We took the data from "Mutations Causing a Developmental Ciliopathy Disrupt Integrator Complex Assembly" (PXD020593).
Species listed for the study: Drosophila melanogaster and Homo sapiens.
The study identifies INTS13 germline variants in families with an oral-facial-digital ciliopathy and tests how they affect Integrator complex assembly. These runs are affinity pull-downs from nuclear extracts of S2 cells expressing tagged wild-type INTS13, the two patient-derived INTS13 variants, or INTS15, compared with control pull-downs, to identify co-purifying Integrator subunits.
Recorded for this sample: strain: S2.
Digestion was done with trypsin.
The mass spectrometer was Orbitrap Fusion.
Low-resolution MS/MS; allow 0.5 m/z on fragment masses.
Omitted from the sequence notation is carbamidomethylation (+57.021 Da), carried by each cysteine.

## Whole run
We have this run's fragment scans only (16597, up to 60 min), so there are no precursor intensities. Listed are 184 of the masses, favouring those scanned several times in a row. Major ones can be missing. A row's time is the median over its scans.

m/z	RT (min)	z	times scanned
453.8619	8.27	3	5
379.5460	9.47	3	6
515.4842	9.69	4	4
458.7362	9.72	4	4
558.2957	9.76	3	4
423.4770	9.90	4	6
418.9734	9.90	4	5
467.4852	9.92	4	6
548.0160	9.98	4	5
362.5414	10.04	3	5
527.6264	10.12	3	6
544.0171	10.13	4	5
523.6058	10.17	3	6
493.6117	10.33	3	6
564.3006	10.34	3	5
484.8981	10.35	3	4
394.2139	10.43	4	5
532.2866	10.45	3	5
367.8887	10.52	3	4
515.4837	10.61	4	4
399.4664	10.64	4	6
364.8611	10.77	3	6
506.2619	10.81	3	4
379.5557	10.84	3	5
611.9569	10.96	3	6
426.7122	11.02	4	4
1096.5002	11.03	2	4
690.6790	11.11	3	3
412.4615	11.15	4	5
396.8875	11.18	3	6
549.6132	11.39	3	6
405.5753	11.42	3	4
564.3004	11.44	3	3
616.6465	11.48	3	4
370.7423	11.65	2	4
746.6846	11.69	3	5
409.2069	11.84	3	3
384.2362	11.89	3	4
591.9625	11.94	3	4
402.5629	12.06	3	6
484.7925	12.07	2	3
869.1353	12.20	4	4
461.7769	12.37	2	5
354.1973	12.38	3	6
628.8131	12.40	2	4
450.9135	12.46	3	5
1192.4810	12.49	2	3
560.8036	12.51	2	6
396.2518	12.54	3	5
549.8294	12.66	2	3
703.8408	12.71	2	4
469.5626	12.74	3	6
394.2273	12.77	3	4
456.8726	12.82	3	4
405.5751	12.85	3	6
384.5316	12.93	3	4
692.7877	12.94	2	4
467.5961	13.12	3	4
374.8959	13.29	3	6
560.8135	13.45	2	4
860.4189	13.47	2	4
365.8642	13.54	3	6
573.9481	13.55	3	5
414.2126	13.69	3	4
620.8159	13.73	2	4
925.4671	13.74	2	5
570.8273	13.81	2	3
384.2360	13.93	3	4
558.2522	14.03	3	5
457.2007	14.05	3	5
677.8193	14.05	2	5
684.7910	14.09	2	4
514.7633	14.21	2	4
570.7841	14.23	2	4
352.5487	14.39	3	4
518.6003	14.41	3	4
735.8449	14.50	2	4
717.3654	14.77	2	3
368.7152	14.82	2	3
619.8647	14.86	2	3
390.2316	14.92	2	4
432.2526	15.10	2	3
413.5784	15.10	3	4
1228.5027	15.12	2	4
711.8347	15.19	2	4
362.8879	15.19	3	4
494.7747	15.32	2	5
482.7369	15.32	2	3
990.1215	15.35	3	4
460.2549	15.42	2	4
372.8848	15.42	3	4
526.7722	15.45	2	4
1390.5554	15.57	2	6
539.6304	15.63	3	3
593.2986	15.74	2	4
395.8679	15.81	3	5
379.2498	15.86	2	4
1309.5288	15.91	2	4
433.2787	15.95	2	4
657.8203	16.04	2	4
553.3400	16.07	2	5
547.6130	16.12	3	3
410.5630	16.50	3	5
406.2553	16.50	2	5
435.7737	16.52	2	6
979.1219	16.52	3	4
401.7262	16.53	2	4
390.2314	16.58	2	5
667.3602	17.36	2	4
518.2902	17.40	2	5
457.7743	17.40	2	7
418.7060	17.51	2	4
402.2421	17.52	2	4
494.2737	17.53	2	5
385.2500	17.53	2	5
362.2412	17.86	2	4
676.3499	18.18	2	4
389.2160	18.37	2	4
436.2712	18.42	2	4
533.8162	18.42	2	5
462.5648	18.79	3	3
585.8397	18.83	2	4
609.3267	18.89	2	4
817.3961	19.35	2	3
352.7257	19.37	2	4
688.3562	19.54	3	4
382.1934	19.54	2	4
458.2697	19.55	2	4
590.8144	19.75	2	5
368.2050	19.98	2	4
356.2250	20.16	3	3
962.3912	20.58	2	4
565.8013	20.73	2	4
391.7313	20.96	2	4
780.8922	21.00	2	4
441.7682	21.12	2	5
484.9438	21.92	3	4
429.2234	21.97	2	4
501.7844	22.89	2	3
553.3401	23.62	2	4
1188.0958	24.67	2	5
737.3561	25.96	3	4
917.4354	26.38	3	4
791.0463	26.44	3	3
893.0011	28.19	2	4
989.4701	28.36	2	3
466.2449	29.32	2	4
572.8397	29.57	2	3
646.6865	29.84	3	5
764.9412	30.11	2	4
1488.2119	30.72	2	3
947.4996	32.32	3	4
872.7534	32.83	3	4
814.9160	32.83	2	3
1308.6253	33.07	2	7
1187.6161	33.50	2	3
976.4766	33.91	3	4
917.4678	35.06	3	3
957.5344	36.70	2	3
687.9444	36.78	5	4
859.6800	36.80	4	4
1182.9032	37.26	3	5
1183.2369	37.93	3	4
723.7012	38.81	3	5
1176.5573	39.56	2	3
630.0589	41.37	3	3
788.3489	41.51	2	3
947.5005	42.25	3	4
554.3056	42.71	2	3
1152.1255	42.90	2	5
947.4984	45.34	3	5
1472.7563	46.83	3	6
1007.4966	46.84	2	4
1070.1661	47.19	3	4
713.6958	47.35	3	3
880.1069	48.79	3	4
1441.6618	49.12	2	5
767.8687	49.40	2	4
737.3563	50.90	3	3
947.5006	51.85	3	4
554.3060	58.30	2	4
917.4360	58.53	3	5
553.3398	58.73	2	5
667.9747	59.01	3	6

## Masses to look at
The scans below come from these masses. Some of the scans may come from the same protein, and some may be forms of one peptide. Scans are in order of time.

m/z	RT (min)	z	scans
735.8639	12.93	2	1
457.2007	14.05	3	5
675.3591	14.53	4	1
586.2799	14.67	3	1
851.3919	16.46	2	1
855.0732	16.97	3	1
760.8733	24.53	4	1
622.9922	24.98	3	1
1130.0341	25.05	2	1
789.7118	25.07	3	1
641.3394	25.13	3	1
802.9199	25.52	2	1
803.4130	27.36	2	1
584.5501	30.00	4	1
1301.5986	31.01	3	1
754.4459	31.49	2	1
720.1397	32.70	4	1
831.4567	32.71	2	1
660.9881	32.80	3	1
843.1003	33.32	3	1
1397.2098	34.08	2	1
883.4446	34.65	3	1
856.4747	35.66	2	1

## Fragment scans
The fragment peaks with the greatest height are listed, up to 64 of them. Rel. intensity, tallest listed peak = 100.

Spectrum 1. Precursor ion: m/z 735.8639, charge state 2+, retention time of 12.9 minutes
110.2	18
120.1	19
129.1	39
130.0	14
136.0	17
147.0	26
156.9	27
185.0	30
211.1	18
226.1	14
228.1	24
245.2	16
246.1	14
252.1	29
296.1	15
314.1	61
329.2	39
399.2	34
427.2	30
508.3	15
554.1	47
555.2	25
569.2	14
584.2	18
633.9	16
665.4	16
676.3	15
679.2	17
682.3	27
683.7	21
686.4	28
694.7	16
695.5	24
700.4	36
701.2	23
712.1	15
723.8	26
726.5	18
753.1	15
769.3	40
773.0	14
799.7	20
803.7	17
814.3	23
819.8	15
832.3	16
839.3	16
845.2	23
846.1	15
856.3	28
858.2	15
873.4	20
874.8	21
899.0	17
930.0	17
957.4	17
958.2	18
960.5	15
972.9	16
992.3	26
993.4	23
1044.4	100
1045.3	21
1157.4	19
Call: SPEISTSSQPQPGR (confidence 99%)
Ions assigned:
m/z 156.9: a2 or y1-H2O
m/z 185.0: b2
m/z 296.1: b3-H2O
m/z 314.1: b3
m/z 329.2: y3
m/z 399.2: a4
m/z 427.2: b4
m/z 554.1: y5
m/z 682.3: y6
m/z 769.3: y7
m/z 839.3: y8-NH3
m/z 856.3: y8
m/z 957.4: y9
m/z 1044.4: y10
m/z 1045.3: y10 M+1

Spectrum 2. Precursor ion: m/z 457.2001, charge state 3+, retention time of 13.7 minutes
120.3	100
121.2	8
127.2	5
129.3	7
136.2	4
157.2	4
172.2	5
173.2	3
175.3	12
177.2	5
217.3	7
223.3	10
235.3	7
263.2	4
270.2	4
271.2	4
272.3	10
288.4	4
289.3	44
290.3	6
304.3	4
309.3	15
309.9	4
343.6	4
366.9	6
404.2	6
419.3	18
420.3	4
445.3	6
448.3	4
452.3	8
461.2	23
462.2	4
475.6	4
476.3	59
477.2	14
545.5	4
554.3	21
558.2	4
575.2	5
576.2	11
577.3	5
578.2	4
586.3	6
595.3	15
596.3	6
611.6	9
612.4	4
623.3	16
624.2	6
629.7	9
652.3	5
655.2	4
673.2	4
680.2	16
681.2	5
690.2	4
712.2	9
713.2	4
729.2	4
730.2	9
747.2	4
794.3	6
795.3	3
Call: none found

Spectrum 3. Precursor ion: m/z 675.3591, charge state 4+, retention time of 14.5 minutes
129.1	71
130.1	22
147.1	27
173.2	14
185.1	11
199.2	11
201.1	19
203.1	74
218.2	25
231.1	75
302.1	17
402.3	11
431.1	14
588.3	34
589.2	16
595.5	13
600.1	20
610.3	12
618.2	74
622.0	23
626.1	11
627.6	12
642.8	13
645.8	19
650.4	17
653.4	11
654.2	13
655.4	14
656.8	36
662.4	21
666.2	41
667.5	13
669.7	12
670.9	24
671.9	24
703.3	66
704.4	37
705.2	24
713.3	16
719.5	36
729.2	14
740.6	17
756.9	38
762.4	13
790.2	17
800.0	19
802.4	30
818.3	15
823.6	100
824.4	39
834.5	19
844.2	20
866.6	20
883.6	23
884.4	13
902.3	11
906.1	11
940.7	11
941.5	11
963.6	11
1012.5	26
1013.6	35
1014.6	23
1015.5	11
Call: unknown

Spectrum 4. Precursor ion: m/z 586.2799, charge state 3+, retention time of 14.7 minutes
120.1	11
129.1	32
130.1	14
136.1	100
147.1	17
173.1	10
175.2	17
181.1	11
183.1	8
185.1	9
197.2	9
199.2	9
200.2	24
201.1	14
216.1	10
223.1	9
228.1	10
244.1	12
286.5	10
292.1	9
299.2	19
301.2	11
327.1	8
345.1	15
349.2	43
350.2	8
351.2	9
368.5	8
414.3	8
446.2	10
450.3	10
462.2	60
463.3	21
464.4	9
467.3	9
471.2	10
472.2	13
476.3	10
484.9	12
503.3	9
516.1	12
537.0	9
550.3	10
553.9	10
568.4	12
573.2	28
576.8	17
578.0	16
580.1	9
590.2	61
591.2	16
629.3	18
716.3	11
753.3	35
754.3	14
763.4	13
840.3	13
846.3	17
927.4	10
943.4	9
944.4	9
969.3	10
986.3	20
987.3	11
Call: SQYHLSNSSYQISSR (confidence 99%)
Ions assigned:
m/z 136.1: imm Y
m/z 175.2: y1 or y3 2+
m/z 216.1: b2
m/z 244.1: y2-H2O
m/z 349.2: y3
m/z 350.2: y3 M+1
m/z 462.2: y4
m/z 463.3: y4 M+1
m/z 516.1: b4
m/z 573.2: y5-NH3
m/z 590.2: y5
m/z 591.2: y5 M+1
m/z 629.3: b5
m/z 716.3: b6
m/z 753.3: y6
m/z 754.3: y6 M+1
m/z 840.3: y7
m/z 927.4: y8

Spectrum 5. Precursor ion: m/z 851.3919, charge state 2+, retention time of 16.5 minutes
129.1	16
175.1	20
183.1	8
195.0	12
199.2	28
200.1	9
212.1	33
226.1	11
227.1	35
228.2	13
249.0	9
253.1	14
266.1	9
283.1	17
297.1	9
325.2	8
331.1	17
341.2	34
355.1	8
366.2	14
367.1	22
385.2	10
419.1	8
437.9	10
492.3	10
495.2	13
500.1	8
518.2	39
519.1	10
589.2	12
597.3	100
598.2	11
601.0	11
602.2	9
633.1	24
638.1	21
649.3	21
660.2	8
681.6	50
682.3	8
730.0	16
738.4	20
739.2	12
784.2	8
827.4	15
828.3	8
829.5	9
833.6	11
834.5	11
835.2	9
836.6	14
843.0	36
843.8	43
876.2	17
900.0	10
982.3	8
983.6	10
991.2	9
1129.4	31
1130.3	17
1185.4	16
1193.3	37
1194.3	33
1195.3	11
Call: LLNPAPNAM(ox)DTEEDR (confidence 99%)
Ions assigned:
m/z 175.1: y1
m/z 199.2: a2
m/z 227.1: b2
m/z 341.2: b3
m/z 419.1: y3
m/z 492.3: b5-NH3
m/z 589.2: b6-NH3
m/z 597.3: y10 2+
m/z 649.3: y5
m/z 681.6: y12 2+
m/z 738.4: y13 2+
m/z 982.3: y8
m/z 1193.3: y10
m/z 1194.3: y10 M+1

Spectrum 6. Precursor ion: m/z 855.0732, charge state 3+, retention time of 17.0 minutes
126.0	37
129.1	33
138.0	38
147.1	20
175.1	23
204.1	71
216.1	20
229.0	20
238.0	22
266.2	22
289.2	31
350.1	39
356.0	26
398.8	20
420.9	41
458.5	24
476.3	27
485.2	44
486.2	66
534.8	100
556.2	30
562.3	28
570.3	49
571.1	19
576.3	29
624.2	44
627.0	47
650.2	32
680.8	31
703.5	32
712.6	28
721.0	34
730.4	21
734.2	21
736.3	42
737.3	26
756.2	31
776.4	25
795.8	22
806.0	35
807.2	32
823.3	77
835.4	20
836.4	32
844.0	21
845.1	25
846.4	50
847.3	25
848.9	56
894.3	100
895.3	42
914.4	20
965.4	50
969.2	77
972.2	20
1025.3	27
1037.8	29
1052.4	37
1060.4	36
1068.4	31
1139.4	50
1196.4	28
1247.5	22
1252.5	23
Call: REEAPGGGSQVALDGSSASACSSLAAK (confidence 99%)
Ions assigned:
m/z 129.1: a1 or y1-H2O
m/z 147.1: y1
m/z 289.2: y3
m/z 485.2: b10 2+
m/z 486.2: b4
m/z 534.8: b11 2+
m/z 570.3: b12 2+ or y12 2+
m/z 576.3: y6
m/z 627.0: b13 2+
m/z 712.6: y15 2+ or b15 2+
m/z 736.3: y7
m/z 756.2: b16 2+
m/z 807.2: y8
m/z 823.3: b9-H2O
m/z 835.4: b18 2+
m/z 848.9: precursor-H2O 3+
m/z 894.3: y9
m/z 895.3: y9 M+1
m/z 914.4: b20 2+
m/z 965.4: y10
m/z 969.2: b10
m/z 1037.8: b22 2+
m/z 1052.4: y11
m/z 1068.4: b11
m/z 1196.4: y13
m/z 1252.5: b13

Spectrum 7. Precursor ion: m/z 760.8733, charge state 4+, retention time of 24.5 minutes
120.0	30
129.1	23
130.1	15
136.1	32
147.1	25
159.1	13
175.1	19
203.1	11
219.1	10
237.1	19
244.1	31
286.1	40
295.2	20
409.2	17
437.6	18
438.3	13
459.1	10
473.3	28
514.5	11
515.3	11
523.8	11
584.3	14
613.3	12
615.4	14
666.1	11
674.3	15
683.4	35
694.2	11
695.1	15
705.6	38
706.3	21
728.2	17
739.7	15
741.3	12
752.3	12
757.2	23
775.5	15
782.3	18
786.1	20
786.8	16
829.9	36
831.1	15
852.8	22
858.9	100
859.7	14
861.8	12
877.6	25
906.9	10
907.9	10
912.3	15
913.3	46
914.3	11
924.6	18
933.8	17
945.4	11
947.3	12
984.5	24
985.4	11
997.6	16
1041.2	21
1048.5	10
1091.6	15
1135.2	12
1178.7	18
Call: HTGHVGIDGATFGDIAFLGSSQNYNHVPK selected as M+1 (confidence 90%); else HTGHVGIDGATFGDIAFLGSSQN(deam)YNHVPK (confidence 5%)
Ions assigned for the leading candidate:
m/z 120.0: imm F
m/z 129.1: y1-H2O
m/z 136.1: imm Y
m/z 147.1: y1
m/z 244.1: y2
m/z 295.2: b6 2+
m/z 409.2: b8 2+
m/z 473.3: b10 2+
m/z 523.8: b11 2+
m/z 674.3: b14-H2O 2+ or a7
m/z 683.4: b14 2+
m/z 757.2: y6
m/z 775.5: b16 2+
m/z 945.4: b10
m/z 997.6: y18 2+
m/z 1048.5: y19 2+

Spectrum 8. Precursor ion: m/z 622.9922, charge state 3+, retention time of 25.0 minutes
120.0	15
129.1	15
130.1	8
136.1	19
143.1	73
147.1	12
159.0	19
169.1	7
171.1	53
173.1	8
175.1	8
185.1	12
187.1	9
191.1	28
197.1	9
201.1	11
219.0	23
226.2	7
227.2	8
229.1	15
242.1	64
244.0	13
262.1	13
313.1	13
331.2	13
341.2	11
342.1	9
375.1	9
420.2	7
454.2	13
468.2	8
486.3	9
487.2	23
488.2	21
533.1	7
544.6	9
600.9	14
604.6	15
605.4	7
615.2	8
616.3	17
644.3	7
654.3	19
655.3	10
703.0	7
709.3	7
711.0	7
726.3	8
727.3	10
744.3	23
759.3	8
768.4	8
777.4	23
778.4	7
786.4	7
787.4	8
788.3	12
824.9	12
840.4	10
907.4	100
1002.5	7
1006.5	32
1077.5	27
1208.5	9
Call: SMIDLVSDQTPVIHSPK (confidence 99%)
Ions assigned:
m/z 129.1: y1-H2O
m/z 147.1: y1
m/z 191.1: a2
m/z 219.0: b2
m/z 226.2: y2-H2O
m/z 227.2: y2-NH3
m/z 244.0: y2
m/z 313.1: y3-H2O
m/z 331.2: y3
m/z 468.2: y4
m/z 486.3: b9-H2O 2+
m/z 604.6: y11 2+
m/z 644.3: b12 2+
m/z 654.3: y12 2+
m/z 711.0: y13 2+
m/z 768.4: y14 2+
m/z 777.4: y7
m/z 778.4: y7 M+1
m/z 824.9: y15 2+
m/z 1006.5: y9
m/z 1208.5: y11

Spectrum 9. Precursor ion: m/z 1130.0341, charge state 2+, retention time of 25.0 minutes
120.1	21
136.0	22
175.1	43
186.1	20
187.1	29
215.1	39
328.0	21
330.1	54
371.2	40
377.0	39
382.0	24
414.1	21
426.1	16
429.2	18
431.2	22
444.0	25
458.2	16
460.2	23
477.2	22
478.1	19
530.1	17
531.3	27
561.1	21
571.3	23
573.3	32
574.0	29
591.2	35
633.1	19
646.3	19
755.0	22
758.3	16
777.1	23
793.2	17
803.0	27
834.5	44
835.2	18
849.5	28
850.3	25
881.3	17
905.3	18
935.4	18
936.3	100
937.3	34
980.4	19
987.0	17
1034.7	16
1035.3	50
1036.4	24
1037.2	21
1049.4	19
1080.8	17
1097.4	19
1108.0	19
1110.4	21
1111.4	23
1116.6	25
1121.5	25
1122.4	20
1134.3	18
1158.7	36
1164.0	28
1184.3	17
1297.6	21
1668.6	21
Call: TLDFNPSGEYVVSGSNDTTVR selected as M+1 (confidence 98%)
Ions assigned:
m/z 120.1: imm F
m/z 136.0: imm Y
m/z 175.1: y1
m/z 187.1: a2
m/z 215.1: b2
m/z 330.1: b3
m/z 458.2: y4-H2O
m/z 477.2: b4
m/z 573.3: b5-H2O
m/z 574.0: b5-NH3 or y5-NH3
m/z 591.2: y5 or b5
m/z 758.3: b7-NH3
m/z 834.5: y16 2+
m/z 849.5: y8
m/z 936.3: y9
m/z 937.3: y9 M+1
m/z 1035.3: y10
m/z 1036.4: y10 M+1
m/z 1134.3: y11
m/z 1297.6: y12

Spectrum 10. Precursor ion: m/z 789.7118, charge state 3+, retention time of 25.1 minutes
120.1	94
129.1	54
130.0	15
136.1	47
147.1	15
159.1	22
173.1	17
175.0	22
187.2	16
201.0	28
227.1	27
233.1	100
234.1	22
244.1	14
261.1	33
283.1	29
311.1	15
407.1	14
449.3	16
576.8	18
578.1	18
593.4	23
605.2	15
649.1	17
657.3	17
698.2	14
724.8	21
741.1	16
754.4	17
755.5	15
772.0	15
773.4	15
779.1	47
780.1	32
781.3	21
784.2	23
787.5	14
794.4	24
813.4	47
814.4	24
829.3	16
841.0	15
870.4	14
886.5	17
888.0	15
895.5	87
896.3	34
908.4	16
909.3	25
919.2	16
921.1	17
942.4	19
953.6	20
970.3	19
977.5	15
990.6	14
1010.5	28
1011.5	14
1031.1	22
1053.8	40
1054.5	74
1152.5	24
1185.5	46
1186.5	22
Call: FLSDDPESYKPCDPEIIVSR (confidence 85%)
Ions assigned:
m/z 120.1: imm F
m/z 136.1: imm Y
m/z 175.0: y1
m/z 233.1: a2
m/z 261.1: b2
m/z 578.1: b5
m/z 593.4: y10 2+
m/z 657.3: y11 2+ or b6-H2O
m/z 773.4: y13-H2O 2+
m/z 813.4: y7
m/z 814.4: y7 M+1
m/z 895.5: y15 2+
m/z 1010.5: y17 2+
m/z 1053.8: b18 2+ or y18 2+
m/z 1185.5: y10
m/z 1186.5: y10 M+1

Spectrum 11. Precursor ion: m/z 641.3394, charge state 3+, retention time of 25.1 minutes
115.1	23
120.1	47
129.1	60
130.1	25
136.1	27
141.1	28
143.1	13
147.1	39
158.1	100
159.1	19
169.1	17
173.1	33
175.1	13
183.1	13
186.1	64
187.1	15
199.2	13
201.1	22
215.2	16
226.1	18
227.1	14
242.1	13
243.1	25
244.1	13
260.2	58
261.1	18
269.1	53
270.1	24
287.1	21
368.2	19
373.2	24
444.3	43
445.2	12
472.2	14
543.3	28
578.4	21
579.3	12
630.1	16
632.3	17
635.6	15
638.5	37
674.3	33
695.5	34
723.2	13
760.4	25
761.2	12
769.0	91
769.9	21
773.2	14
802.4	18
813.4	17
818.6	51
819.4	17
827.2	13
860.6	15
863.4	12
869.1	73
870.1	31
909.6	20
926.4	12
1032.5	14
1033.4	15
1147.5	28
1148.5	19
Call: NATVFNKDTEQMVAILK (confidence 99%)
Ions assigned:
m/z 120.1: imm F
m/z 129.1: y1-H2O
m/z 147.1: y1
m/z 158.1: a2
m/z 186.1: b2
m/z 242.1: y2-H2O
m/z 260.2: y2
m/z 269.1: b3-H2O
m/z 287.1: b3
m/z 368.2: b4-H2O
m/z 373.2: y3
m/z 444.3: y4
m/z 445.2: y4 M+1
m/z 543.3: y5
m/z 635.6: precursor-H2O 3+
m/z 638.5: y11 2+
m/z 674.3: y6
m/z 695.5: y12 2+
m/z 769.0: y13 2+
m/z 802.4: y7
m/z 818.6: y14 2+
m/z 869.1: y15 2+
m/z 1032.5: y9
m/z 1147.5: y10
m/z 1148.5: y10 M+1

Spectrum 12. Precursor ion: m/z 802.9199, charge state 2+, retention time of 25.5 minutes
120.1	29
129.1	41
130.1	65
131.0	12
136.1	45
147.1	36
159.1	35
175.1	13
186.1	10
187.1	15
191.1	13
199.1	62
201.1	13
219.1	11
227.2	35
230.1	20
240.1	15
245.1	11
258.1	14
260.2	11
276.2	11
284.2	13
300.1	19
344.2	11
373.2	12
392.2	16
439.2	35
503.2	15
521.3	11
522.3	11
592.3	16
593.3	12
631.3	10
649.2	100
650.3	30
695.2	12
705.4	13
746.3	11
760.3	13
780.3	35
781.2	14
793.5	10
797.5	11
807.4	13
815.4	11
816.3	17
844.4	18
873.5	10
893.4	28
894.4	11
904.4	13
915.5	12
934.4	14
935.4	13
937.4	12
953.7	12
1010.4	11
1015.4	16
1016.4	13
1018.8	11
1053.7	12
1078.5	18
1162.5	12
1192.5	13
Call: ILGENGQLMPIYEK (confidence 99%)
Ions assigned:
m/z 129.1: y1-H2O
m/z 130.1: y1-NH3
m/z 136.1: imm Y
m/z 147.1: y1
m/z 199.1: a2
m/z 227.2: b2
m/z 258.1: y2-H2O
m/z 276.2: y2
m/z 284.2: b3
m/z 439.2: y3
m/z 631.3: y5-H2O
m/z 649.2: y5
m/z 650.3: y5 M+1
m/z 695.2: b7-NH3
m/z 746.3: y13 2+
m/z 780.3: y6
m/z 781.2: y6 M+1
m/z 807.4: b8-H2O
m/z 893.4: y7
m/z 894.4: y7 M+1
m/z 1078.5: y9
m/z 1192.5: y10

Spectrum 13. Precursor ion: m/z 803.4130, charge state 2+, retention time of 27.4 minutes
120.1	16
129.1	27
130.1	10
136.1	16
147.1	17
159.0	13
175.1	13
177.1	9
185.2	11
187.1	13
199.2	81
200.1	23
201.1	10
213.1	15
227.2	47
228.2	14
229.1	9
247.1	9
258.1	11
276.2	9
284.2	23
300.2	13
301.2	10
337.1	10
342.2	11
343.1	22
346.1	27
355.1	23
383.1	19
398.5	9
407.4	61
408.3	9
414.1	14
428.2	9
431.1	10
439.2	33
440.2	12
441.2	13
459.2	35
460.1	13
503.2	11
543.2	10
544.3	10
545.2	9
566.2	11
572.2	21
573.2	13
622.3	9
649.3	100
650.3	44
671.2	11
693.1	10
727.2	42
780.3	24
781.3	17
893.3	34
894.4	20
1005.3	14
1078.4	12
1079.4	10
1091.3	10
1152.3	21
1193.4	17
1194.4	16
Against scan 12, this peptide measures about 0.99 Da heavier. The peaks in common include scan 12's b3, y1, y2, y3, y5, y6, y7 and y9.
Call: ILGEN(deam)GQLMPIYEK (confidence 90%); else ILGENGQ(deam)LMPIYEK (confidence 5%)
Ions assigned for the leading candidate:
m/z 129.1: y1-H2O
m/z 136.1: imm Y
m/z 147.1: y1
m/z 199.2: a2
m/z 227.2: b2
m/z 258.1: y2-H2O
m/z 276.2: y2
m/z 284.2: b3
m/z 439.2: y3
m/z 440.2: y3 M+1
m/z 649.3: y5
m/z 650.3: y5 M+1
m/z 780.3: y6
m/z 893.3: y7
m/z 894.4: y7 M+1
m/z 1078.4: y9
m/z 1079.4: y9 M+1
m/z 1193.4: y10

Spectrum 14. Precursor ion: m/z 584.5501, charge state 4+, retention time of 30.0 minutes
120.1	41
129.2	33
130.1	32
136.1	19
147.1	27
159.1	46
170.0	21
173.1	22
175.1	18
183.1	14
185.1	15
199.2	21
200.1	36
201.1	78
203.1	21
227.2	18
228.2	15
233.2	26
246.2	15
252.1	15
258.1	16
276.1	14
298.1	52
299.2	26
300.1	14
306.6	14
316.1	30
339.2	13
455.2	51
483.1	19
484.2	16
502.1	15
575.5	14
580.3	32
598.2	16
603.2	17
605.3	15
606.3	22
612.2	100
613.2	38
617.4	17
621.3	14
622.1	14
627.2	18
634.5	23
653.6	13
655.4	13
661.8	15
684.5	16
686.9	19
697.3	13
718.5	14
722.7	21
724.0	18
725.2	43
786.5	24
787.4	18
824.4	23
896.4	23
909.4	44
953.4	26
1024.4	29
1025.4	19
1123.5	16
Call: no confident match

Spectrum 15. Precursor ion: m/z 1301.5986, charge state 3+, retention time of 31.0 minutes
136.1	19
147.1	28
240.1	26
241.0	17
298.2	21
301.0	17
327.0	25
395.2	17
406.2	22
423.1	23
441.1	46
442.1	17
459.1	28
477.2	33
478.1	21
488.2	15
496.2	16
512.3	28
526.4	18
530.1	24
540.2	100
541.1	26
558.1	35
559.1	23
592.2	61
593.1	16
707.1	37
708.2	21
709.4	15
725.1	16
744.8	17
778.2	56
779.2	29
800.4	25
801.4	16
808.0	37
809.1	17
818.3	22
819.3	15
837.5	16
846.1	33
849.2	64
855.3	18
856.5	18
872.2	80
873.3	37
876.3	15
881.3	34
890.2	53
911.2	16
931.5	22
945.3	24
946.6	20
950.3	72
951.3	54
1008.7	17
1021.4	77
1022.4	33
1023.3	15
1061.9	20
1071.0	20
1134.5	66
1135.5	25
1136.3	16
Call: EQSNVANFPGHTGPISAISFSEN(deam)GYYLATAADDACVK (confidence 60%)
Ions assigned:
m/z 136.1: imm Y
m/z 147.1: y1
m/z 240.1: b2-H2O
m/z 327.0: b3-H2O
m/z 406.2: y3
m/z 441.1: b4-H2O
m/z 459.1: b4 or y4-H2O
m/z 477.2: y4
m/z 530.1: a5
m/z 540.2: b5-H2O
m/z 558.1: b5
m/z 592.2: y5
m/z 593.1: y5 M+1
m/z 707.1: y6
m/z 708.2: y6 M+1
m/z 778.2: y7
m/z 779.2: y7 M+1
m/z 849.2: y8
m/z 881.3: y16 2+
m/z 890.2: b8
m/z 950.3: y9
m/z 951.3: y9 M+1
m/z 1021.4: y10
m/z 1022.4: y10 M+1
m/z 1134.5: y11
m/z 1135.5: y11 M+1

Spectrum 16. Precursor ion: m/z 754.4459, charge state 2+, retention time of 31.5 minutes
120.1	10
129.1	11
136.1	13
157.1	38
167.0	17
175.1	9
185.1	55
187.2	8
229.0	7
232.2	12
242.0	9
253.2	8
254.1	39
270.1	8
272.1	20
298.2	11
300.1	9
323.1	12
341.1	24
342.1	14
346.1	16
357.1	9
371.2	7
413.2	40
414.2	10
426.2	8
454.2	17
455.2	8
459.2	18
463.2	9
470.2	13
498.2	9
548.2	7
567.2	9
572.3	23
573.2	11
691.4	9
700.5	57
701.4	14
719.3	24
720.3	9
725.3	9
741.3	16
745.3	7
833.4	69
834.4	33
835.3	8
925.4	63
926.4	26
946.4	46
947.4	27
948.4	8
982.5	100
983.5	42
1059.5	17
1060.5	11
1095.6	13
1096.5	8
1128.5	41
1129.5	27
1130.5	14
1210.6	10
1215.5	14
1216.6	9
Call: ALLDIGPSPAATLLR (confidence 99%)
Ions assigned:
m/z 157.1: a2
m/z 167.0: b2-H2O
m/z 175.1: y1
m/z 185.1: b2
m/z 270.1: a3 or y2-H2O
m/z 298.2: b3
m/z 371.2: y7 2+
m/z 413.2: b4
m/z 414.2: b4 M+1
m/z 463.2: y9 2+
m/z 498.2: a5
m/z 548.2: y11 2+
m/z 741.3: y7
m/z 745.3: precursor-H2O 2+
m/z 925.4: y9
m/z 926.4: y9 M+1
m/z 982.5: y10
m/z 983.5: y10 M+1
m/z 1095.6: y11
m/z 1096.5: y11 M+1
m/z 1210.6: y12

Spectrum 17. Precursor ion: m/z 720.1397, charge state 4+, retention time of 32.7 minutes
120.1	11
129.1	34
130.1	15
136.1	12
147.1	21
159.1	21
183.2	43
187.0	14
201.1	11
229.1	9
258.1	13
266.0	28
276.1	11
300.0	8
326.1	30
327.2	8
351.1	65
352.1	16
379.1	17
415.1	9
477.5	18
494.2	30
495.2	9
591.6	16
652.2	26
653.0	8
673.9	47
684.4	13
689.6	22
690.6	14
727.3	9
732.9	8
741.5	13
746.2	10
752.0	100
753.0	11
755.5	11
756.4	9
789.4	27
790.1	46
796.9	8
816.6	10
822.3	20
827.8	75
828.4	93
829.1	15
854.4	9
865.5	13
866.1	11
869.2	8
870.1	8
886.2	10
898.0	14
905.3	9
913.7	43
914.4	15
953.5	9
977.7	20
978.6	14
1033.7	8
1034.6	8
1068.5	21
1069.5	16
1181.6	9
Call: EGPIDLGEIKSEQNWIDVVRPIIEK (confidence 99%)
Ions assigned:
m/z 129.1: y1-H2O
m/z 147.1: y1
m/z 159.1: imm W
m/z 187.0: b2
m/z 258.1: y2-H2O
m/z 266.0: b3-H2O
m/z 276.1: y2
m/z 300.0: y5 2+
m/z 477.5: y8 2+
m/z 494.2: b5-H2O
m/z 495.2: b5-H2O M+1
m/z 591.6: y10 2+
m/z 652.2: y16 3+
m/z 741.5: y12 2+
m/z 752.0: y19 3+
m/z 755.5: y6
m/z 827.8: y21 3+
m/z 854.4: y7
m/z 870.1: y14 2+
m/z 898.0: y23 3+
m/z 913.7: y15 2+
m/z 953.5: y8
m/z 977.7: y16 2+
m/z 1068.5: y9
m/z 1069.5: y9 M+1
m/z 1181.6: y10

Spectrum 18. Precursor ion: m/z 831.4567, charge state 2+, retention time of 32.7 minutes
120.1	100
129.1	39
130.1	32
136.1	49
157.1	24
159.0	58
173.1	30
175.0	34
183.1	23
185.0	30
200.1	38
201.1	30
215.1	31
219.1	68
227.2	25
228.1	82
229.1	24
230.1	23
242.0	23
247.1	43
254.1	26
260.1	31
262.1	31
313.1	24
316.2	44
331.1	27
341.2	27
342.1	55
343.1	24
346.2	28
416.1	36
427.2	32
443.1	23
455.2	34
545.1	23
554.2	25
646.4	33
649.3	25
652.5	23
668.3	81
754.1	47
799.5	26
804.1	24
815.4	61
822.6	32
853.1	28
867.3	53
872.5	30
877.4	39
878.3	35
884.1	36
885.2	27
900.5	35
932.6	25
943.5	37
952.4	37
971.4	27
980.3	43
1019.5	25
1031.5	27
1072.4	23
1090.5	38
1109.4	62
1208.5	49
Call: QMALQFAAQTLLGAAK (confidence 90%)
Ions assigned:
m/z 120.1: imm F
m/z 129.1: y1-H2O
m/z 200.1: y2-H2O
m/z 242.0: b2-H2O
m/z 260.1: b2
m/z 313.1: b3-H2O
m/z 331.1: b3
m/z 346.2: y4
m/z 427.2: b4-NH3
m/z 554.2: b5-H2O
m/z 822.6: precursor-H2O 2+
m/z 872.5: y9
m/z 943.5: y10
m/z 971.4: b9-H2O
m/z 1072.4: b10-H2O or y11-H2O
m/z 1090.5: y11 or b10

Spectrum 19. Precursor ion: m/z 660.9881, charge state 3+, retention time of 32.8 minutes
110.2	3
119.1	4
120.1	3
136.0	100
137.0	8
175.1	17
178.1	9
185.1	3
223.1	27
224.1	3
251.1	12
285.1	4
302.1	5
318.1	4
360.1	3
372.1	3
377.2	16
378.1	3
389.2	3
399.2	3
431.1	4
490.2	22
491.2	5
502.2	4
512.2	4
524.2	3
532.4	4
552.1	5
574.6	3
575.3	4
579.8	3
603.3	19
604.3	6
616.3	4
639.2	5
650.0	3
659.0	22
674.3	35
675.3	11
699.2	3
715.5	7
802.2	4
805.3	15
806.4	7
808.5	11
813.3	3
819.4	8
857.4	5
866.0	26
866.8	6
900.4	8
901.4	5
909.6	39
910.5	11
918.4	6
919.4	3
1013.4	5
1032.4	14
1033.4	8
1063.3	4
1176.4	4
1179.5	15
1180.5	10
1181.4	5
Call: YSDGEIHFNLMALISDR (confidence 99%)
Ions assigned:
m/z 136.0: imm Y
m/z 175.1: y1
m/z 223.1: a2
m/z 251.1: b2
m/z 302.1: y5 2+
m/z 360.1: y3-NH3
m/z 377.2: y3
m/z 378.1: y3 M+1
m/z 490.2: y4
m/z 491.2: y4 M+1
m/z 532.4: b9 2+
m/z 552.1: b5
m/z 603.3: y5
m/z 604.3: y5 M+1
m/z 659.0: y11 2+
m/z 674.3: y6
m/z 675.3: y6 M+1
m/z 715.5: y12 2+
m/z 802.2: b7
m/z 805.3: y7
m/z 806.4: y7 M+1
m/z 808.5: y14 2+
m/z 866.0: y15 2+
m/z 900.4: y8-H2O or y16-H2O 2+
m/z 909.6: y16 2+
m/z 918.4: y8
m/z 919.4: y8 M+1
m/z 1032.4: y9
m/z 1033.4: y9 M+1
m/z 1063.3: b9
m/z 1176.4: b10
m/z 1179.5: y10
m/z 1180.5: y10 M+1

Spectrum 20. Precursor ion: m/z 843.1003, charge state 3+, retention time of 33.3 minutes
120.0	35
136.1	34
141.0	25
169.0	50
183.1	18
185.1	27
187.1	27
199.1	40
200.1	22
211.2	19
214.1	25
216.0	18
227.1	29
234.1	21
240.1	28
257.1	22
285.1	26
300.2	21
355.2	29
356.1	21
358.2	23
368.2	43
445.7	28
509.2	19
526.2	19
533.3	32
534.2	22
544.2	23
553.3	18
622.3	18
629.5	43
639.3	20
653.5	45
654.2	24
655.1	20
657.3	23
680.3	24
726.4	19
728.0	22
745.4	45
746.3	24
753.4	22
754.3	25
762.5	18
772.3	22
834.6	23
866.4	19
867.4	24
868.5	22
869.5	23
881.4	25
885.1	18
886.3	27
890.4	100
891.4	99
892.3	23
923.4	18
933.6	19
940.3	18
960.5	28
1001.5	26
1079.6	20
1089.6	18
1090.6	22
Call: ILQGNLGDENTDPAAQPLFWISK (confidence 99%)
Ions assigned:
m/z 120.0: imm F
m/z 199.1: a2
m/z 216.0: y2-H2O
m/z 227.1: b2
m/z 234.1: y2
m/z 355.2: b3
m/z 445.7: y7 2+
m/z 509.2: b5-NH3
m/z 526.2: b5
m/z 533.3: y4
m/z 622.3: b6-NH3
m/z 629.5: y11 2+
m/z 639.3: b6
m/z 680.3: y5
m/z 890.4: y7
m/z 923.4: b9-NH3
m/z 940.3: b9
m/z 1001.5: y18 2+ or y8-NH3
m/z 1089.6: y9

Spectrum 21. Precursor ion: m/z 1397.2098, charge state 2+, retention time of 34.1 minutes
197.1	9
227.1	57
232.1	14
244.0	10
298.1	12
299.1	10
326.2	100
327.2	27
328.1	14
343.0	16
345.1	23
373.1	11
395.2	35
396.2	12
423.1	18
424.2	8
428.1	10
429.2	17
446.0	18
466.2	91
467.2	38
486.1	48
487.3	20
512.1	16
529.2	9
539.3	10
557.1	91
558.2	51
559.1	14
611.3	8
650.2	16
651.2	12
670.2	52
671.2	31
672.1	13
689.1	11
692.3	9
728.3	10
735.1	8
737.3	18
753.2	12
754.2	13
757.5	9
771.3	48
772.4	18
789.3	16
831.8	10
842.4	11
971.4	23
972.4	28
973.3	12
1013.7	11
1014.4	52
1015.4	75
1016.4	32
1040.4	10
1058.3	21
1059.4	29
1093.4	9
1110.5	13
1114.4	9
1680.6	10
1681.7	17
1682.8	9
Call: (ac)-ALVCALTNEVPETPVVSPHSGAVFEK (confidence 99%)
Ions assigned:
m/z 227.1: b2
m/z 298.1: a3
m/z 326.2: b3
m/z 423.1: y3
m/z 486.1: b4
m/z 487.3: b4 M+1
m/z 529.2: a5
m/z 539.3: b5-H2O
m/z 557.1: b5
m/z 650.2: y6
m/z 670.2: b6
m/z 728.3: y14 2+
m/z 737.3: y7
m/z 753.2: b7-H2O
m/z 771.3: b7
m/z 772.4: b7 M+1
m/z 831.8: y16-H2O 2+
m/z 971.4: y9
m/z 1014.4: b9
m/z 1040.4: y10-H2O
m/z 1058.3: y10

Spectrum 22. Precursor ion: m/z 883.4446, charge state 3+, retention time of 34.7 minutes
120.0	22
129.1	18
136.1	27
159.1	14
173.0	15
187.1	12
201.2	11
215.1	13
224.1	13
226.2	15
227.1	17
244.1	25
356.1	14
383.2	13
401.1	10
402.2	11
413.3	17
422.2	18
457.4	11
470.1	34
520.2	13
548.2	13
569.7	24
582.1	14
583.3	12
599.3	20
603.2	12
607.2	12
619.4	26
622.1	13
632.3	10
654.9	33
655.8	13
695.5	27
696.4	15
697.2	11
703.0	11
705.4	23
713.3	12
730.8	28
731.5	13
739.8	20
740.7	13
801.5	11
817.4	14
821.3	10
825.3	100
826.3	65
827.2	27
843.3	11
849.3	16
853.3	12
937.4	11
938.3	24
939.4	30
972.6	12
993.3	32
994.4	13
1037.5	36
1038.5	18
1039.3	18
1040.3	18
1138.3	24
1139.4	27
Call: LGDDPNTYYVVATSLVIPEEPEPK selected as M+2 (confidence 99%)
Ions assigned:
m/z 129.1: y1-H2O
m/z 136.1: imm Y
m/z 187.1: y3 2+
m/z 227.1: y2-NH3
m/z 244.1: y2
m/z 356.1: y3-NH3
m/z 383.2: b4-H2O
m/z 401.1: b4
m/z 413.3: y7 2+
m/z 470.1: y4
m/z 599.3: y5
m/z 619.4: y11 2+ or b11 2+
m/z 654.9: b12 2+
m/z 705.4: y13 2+ or b13 2+
m/z 713.3: b7
m/z 825.3: y7
m/z 826.3: y7 M+1
m/z 938.3: y8
m/z 1037.5: y9
m/z 1038.5: y9 M+1
m/z 1039.3: b9
m/z 1138.3: b10

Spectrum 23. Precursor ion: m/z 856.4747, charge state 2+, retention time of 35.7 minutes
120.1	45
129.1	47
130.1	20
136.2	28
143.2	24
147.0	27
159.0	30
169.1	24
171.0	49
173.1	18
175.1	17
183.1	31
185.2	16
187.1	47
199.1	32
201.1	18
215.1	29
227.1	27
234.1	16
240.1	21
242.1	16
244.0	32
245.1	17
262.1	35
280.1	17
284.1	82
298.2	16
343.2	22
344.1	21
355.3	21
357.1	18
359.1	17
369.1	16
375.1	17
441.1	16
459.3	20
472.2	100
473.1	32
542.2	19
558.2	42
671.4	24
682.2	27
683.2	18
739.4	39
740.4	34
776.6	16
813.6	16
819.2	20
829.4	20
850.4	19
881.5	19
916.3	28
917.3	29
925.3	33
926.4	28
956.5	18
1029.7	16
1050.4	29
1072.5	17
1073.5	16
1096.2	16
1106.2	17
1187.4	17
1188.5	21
Call: AVILQDFWGPLPLDK (confidence 99%)
Ions assigned:
m/z 120.1: imm F
m/z 129.1: y1-H2O
m/z 147.0: y1
m/z 159.0: imm W
m/z 171.0: b2
m/z 262.1: y2
m/z 284.1: b3
m/z 357.1: y3-H2O
m/z 375.1: y3
m/z 472.2: y4
m/z 473.1: y4 M+1
m/z 739.4: y7
m/z 925.3: y8
m/z 956.5: b8-NH3
m/z 1072.5: y9

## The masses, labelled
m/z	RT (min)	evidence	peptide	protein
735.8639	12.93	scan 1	SPEISTSSQPQPGR	Ack-like
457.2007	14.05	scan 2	unassigned	-
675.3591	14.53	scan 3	unassigned	-
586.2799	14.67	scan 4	SQYHLSNSSYQISSR	LD29420p (Q9VQ77)
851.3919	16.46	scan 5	LLNPAPNAM(ox)DTEEDR	Uch-L5
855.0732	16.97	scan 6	REEAPGGGSQVALDGSSASACSSLAAK	Ack-like
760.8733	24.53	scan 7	HTGHVGIDGATFGDIAFLGSSQNYNHVPK selected as M+1	Ack-like
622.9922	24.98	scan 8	SMIDLVSDQTPVIHSPK	Ack-like
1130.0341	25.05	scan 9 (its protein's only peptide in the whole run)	TLDFNPSGEYVVSGSNDTTVR selected as M+1	kat80 (rests on one peptide)
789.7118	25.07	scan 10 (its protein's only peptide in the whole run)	FLSDDPESYKPCDPEIIVSR	beta-Spec (rests on one peptide)
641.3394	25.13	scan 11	NATVFNKDTEQMVAILK	Prp19
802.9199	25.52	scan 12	ILGENGQLMPIYEK	Uch-L5
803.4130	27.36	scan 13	ILGEN(deam)GQLMPIYEK (site uncertain)	Uch-L5
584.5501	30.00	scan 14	unassigned	-
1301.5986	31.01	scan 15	EQSNVANFPGHTGPISAISFSEN(deam)GYYLATAADDACVK (uncertain)	Prp19, if the peptide is right
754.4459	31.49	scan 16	ALLDIGPSPAATLLR	Ack-like
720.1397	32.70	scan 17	EGPIDLGEIKSEQNWIDVVRPIIEK	Uch-L5
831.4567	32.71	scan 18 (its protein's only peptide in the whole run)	QMALQFAAQTLLGAAK	P5cr (rests on one peptide)
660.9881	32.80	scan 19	YSDGEIHFNLMALISDR	Uch-L5
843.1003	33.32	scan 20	ILQGNLGDENTDPAAQPLFWISK	polo
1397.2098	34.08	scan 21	(ac)-ALVCALTNEVPETPVVSPHSGAVFEK	Prp19
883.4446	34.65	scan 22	LGDDPNTYYVVATSLVIPEEPEPK selected as M+2	pic
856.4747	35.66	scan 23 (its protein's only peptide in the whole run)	AVILQDFWGPLPLDK	CG6621 (rests on one peptide)

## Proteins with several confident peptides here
- Scans 1, 6, 7, 8 and 16: 5 peptides of Activated Cdc42 kinase-like (Ack-like, Q9I7F7). These scans cover residues 86-112, 497-525, 764-780, 855-869 and 1001-1014 of its 1337 residues.
- Scans 5, 12, 13, 17 and 19: 4 peptides of Ubiquitin carboxyl-terminal hydrolase (Uch-L5, Q9XZ61). These scans cover residues 181-205, 210-226, 237-251 and 293-306 of its 324 residues.
- Scans 11 and 21: 2 peptides of Pre-mRNA-processing factor 19 (Prp19, Q7KLW9). These scans cover residues 2-27 and 246-262 of its 505 residues. Scan 15 may belong here too.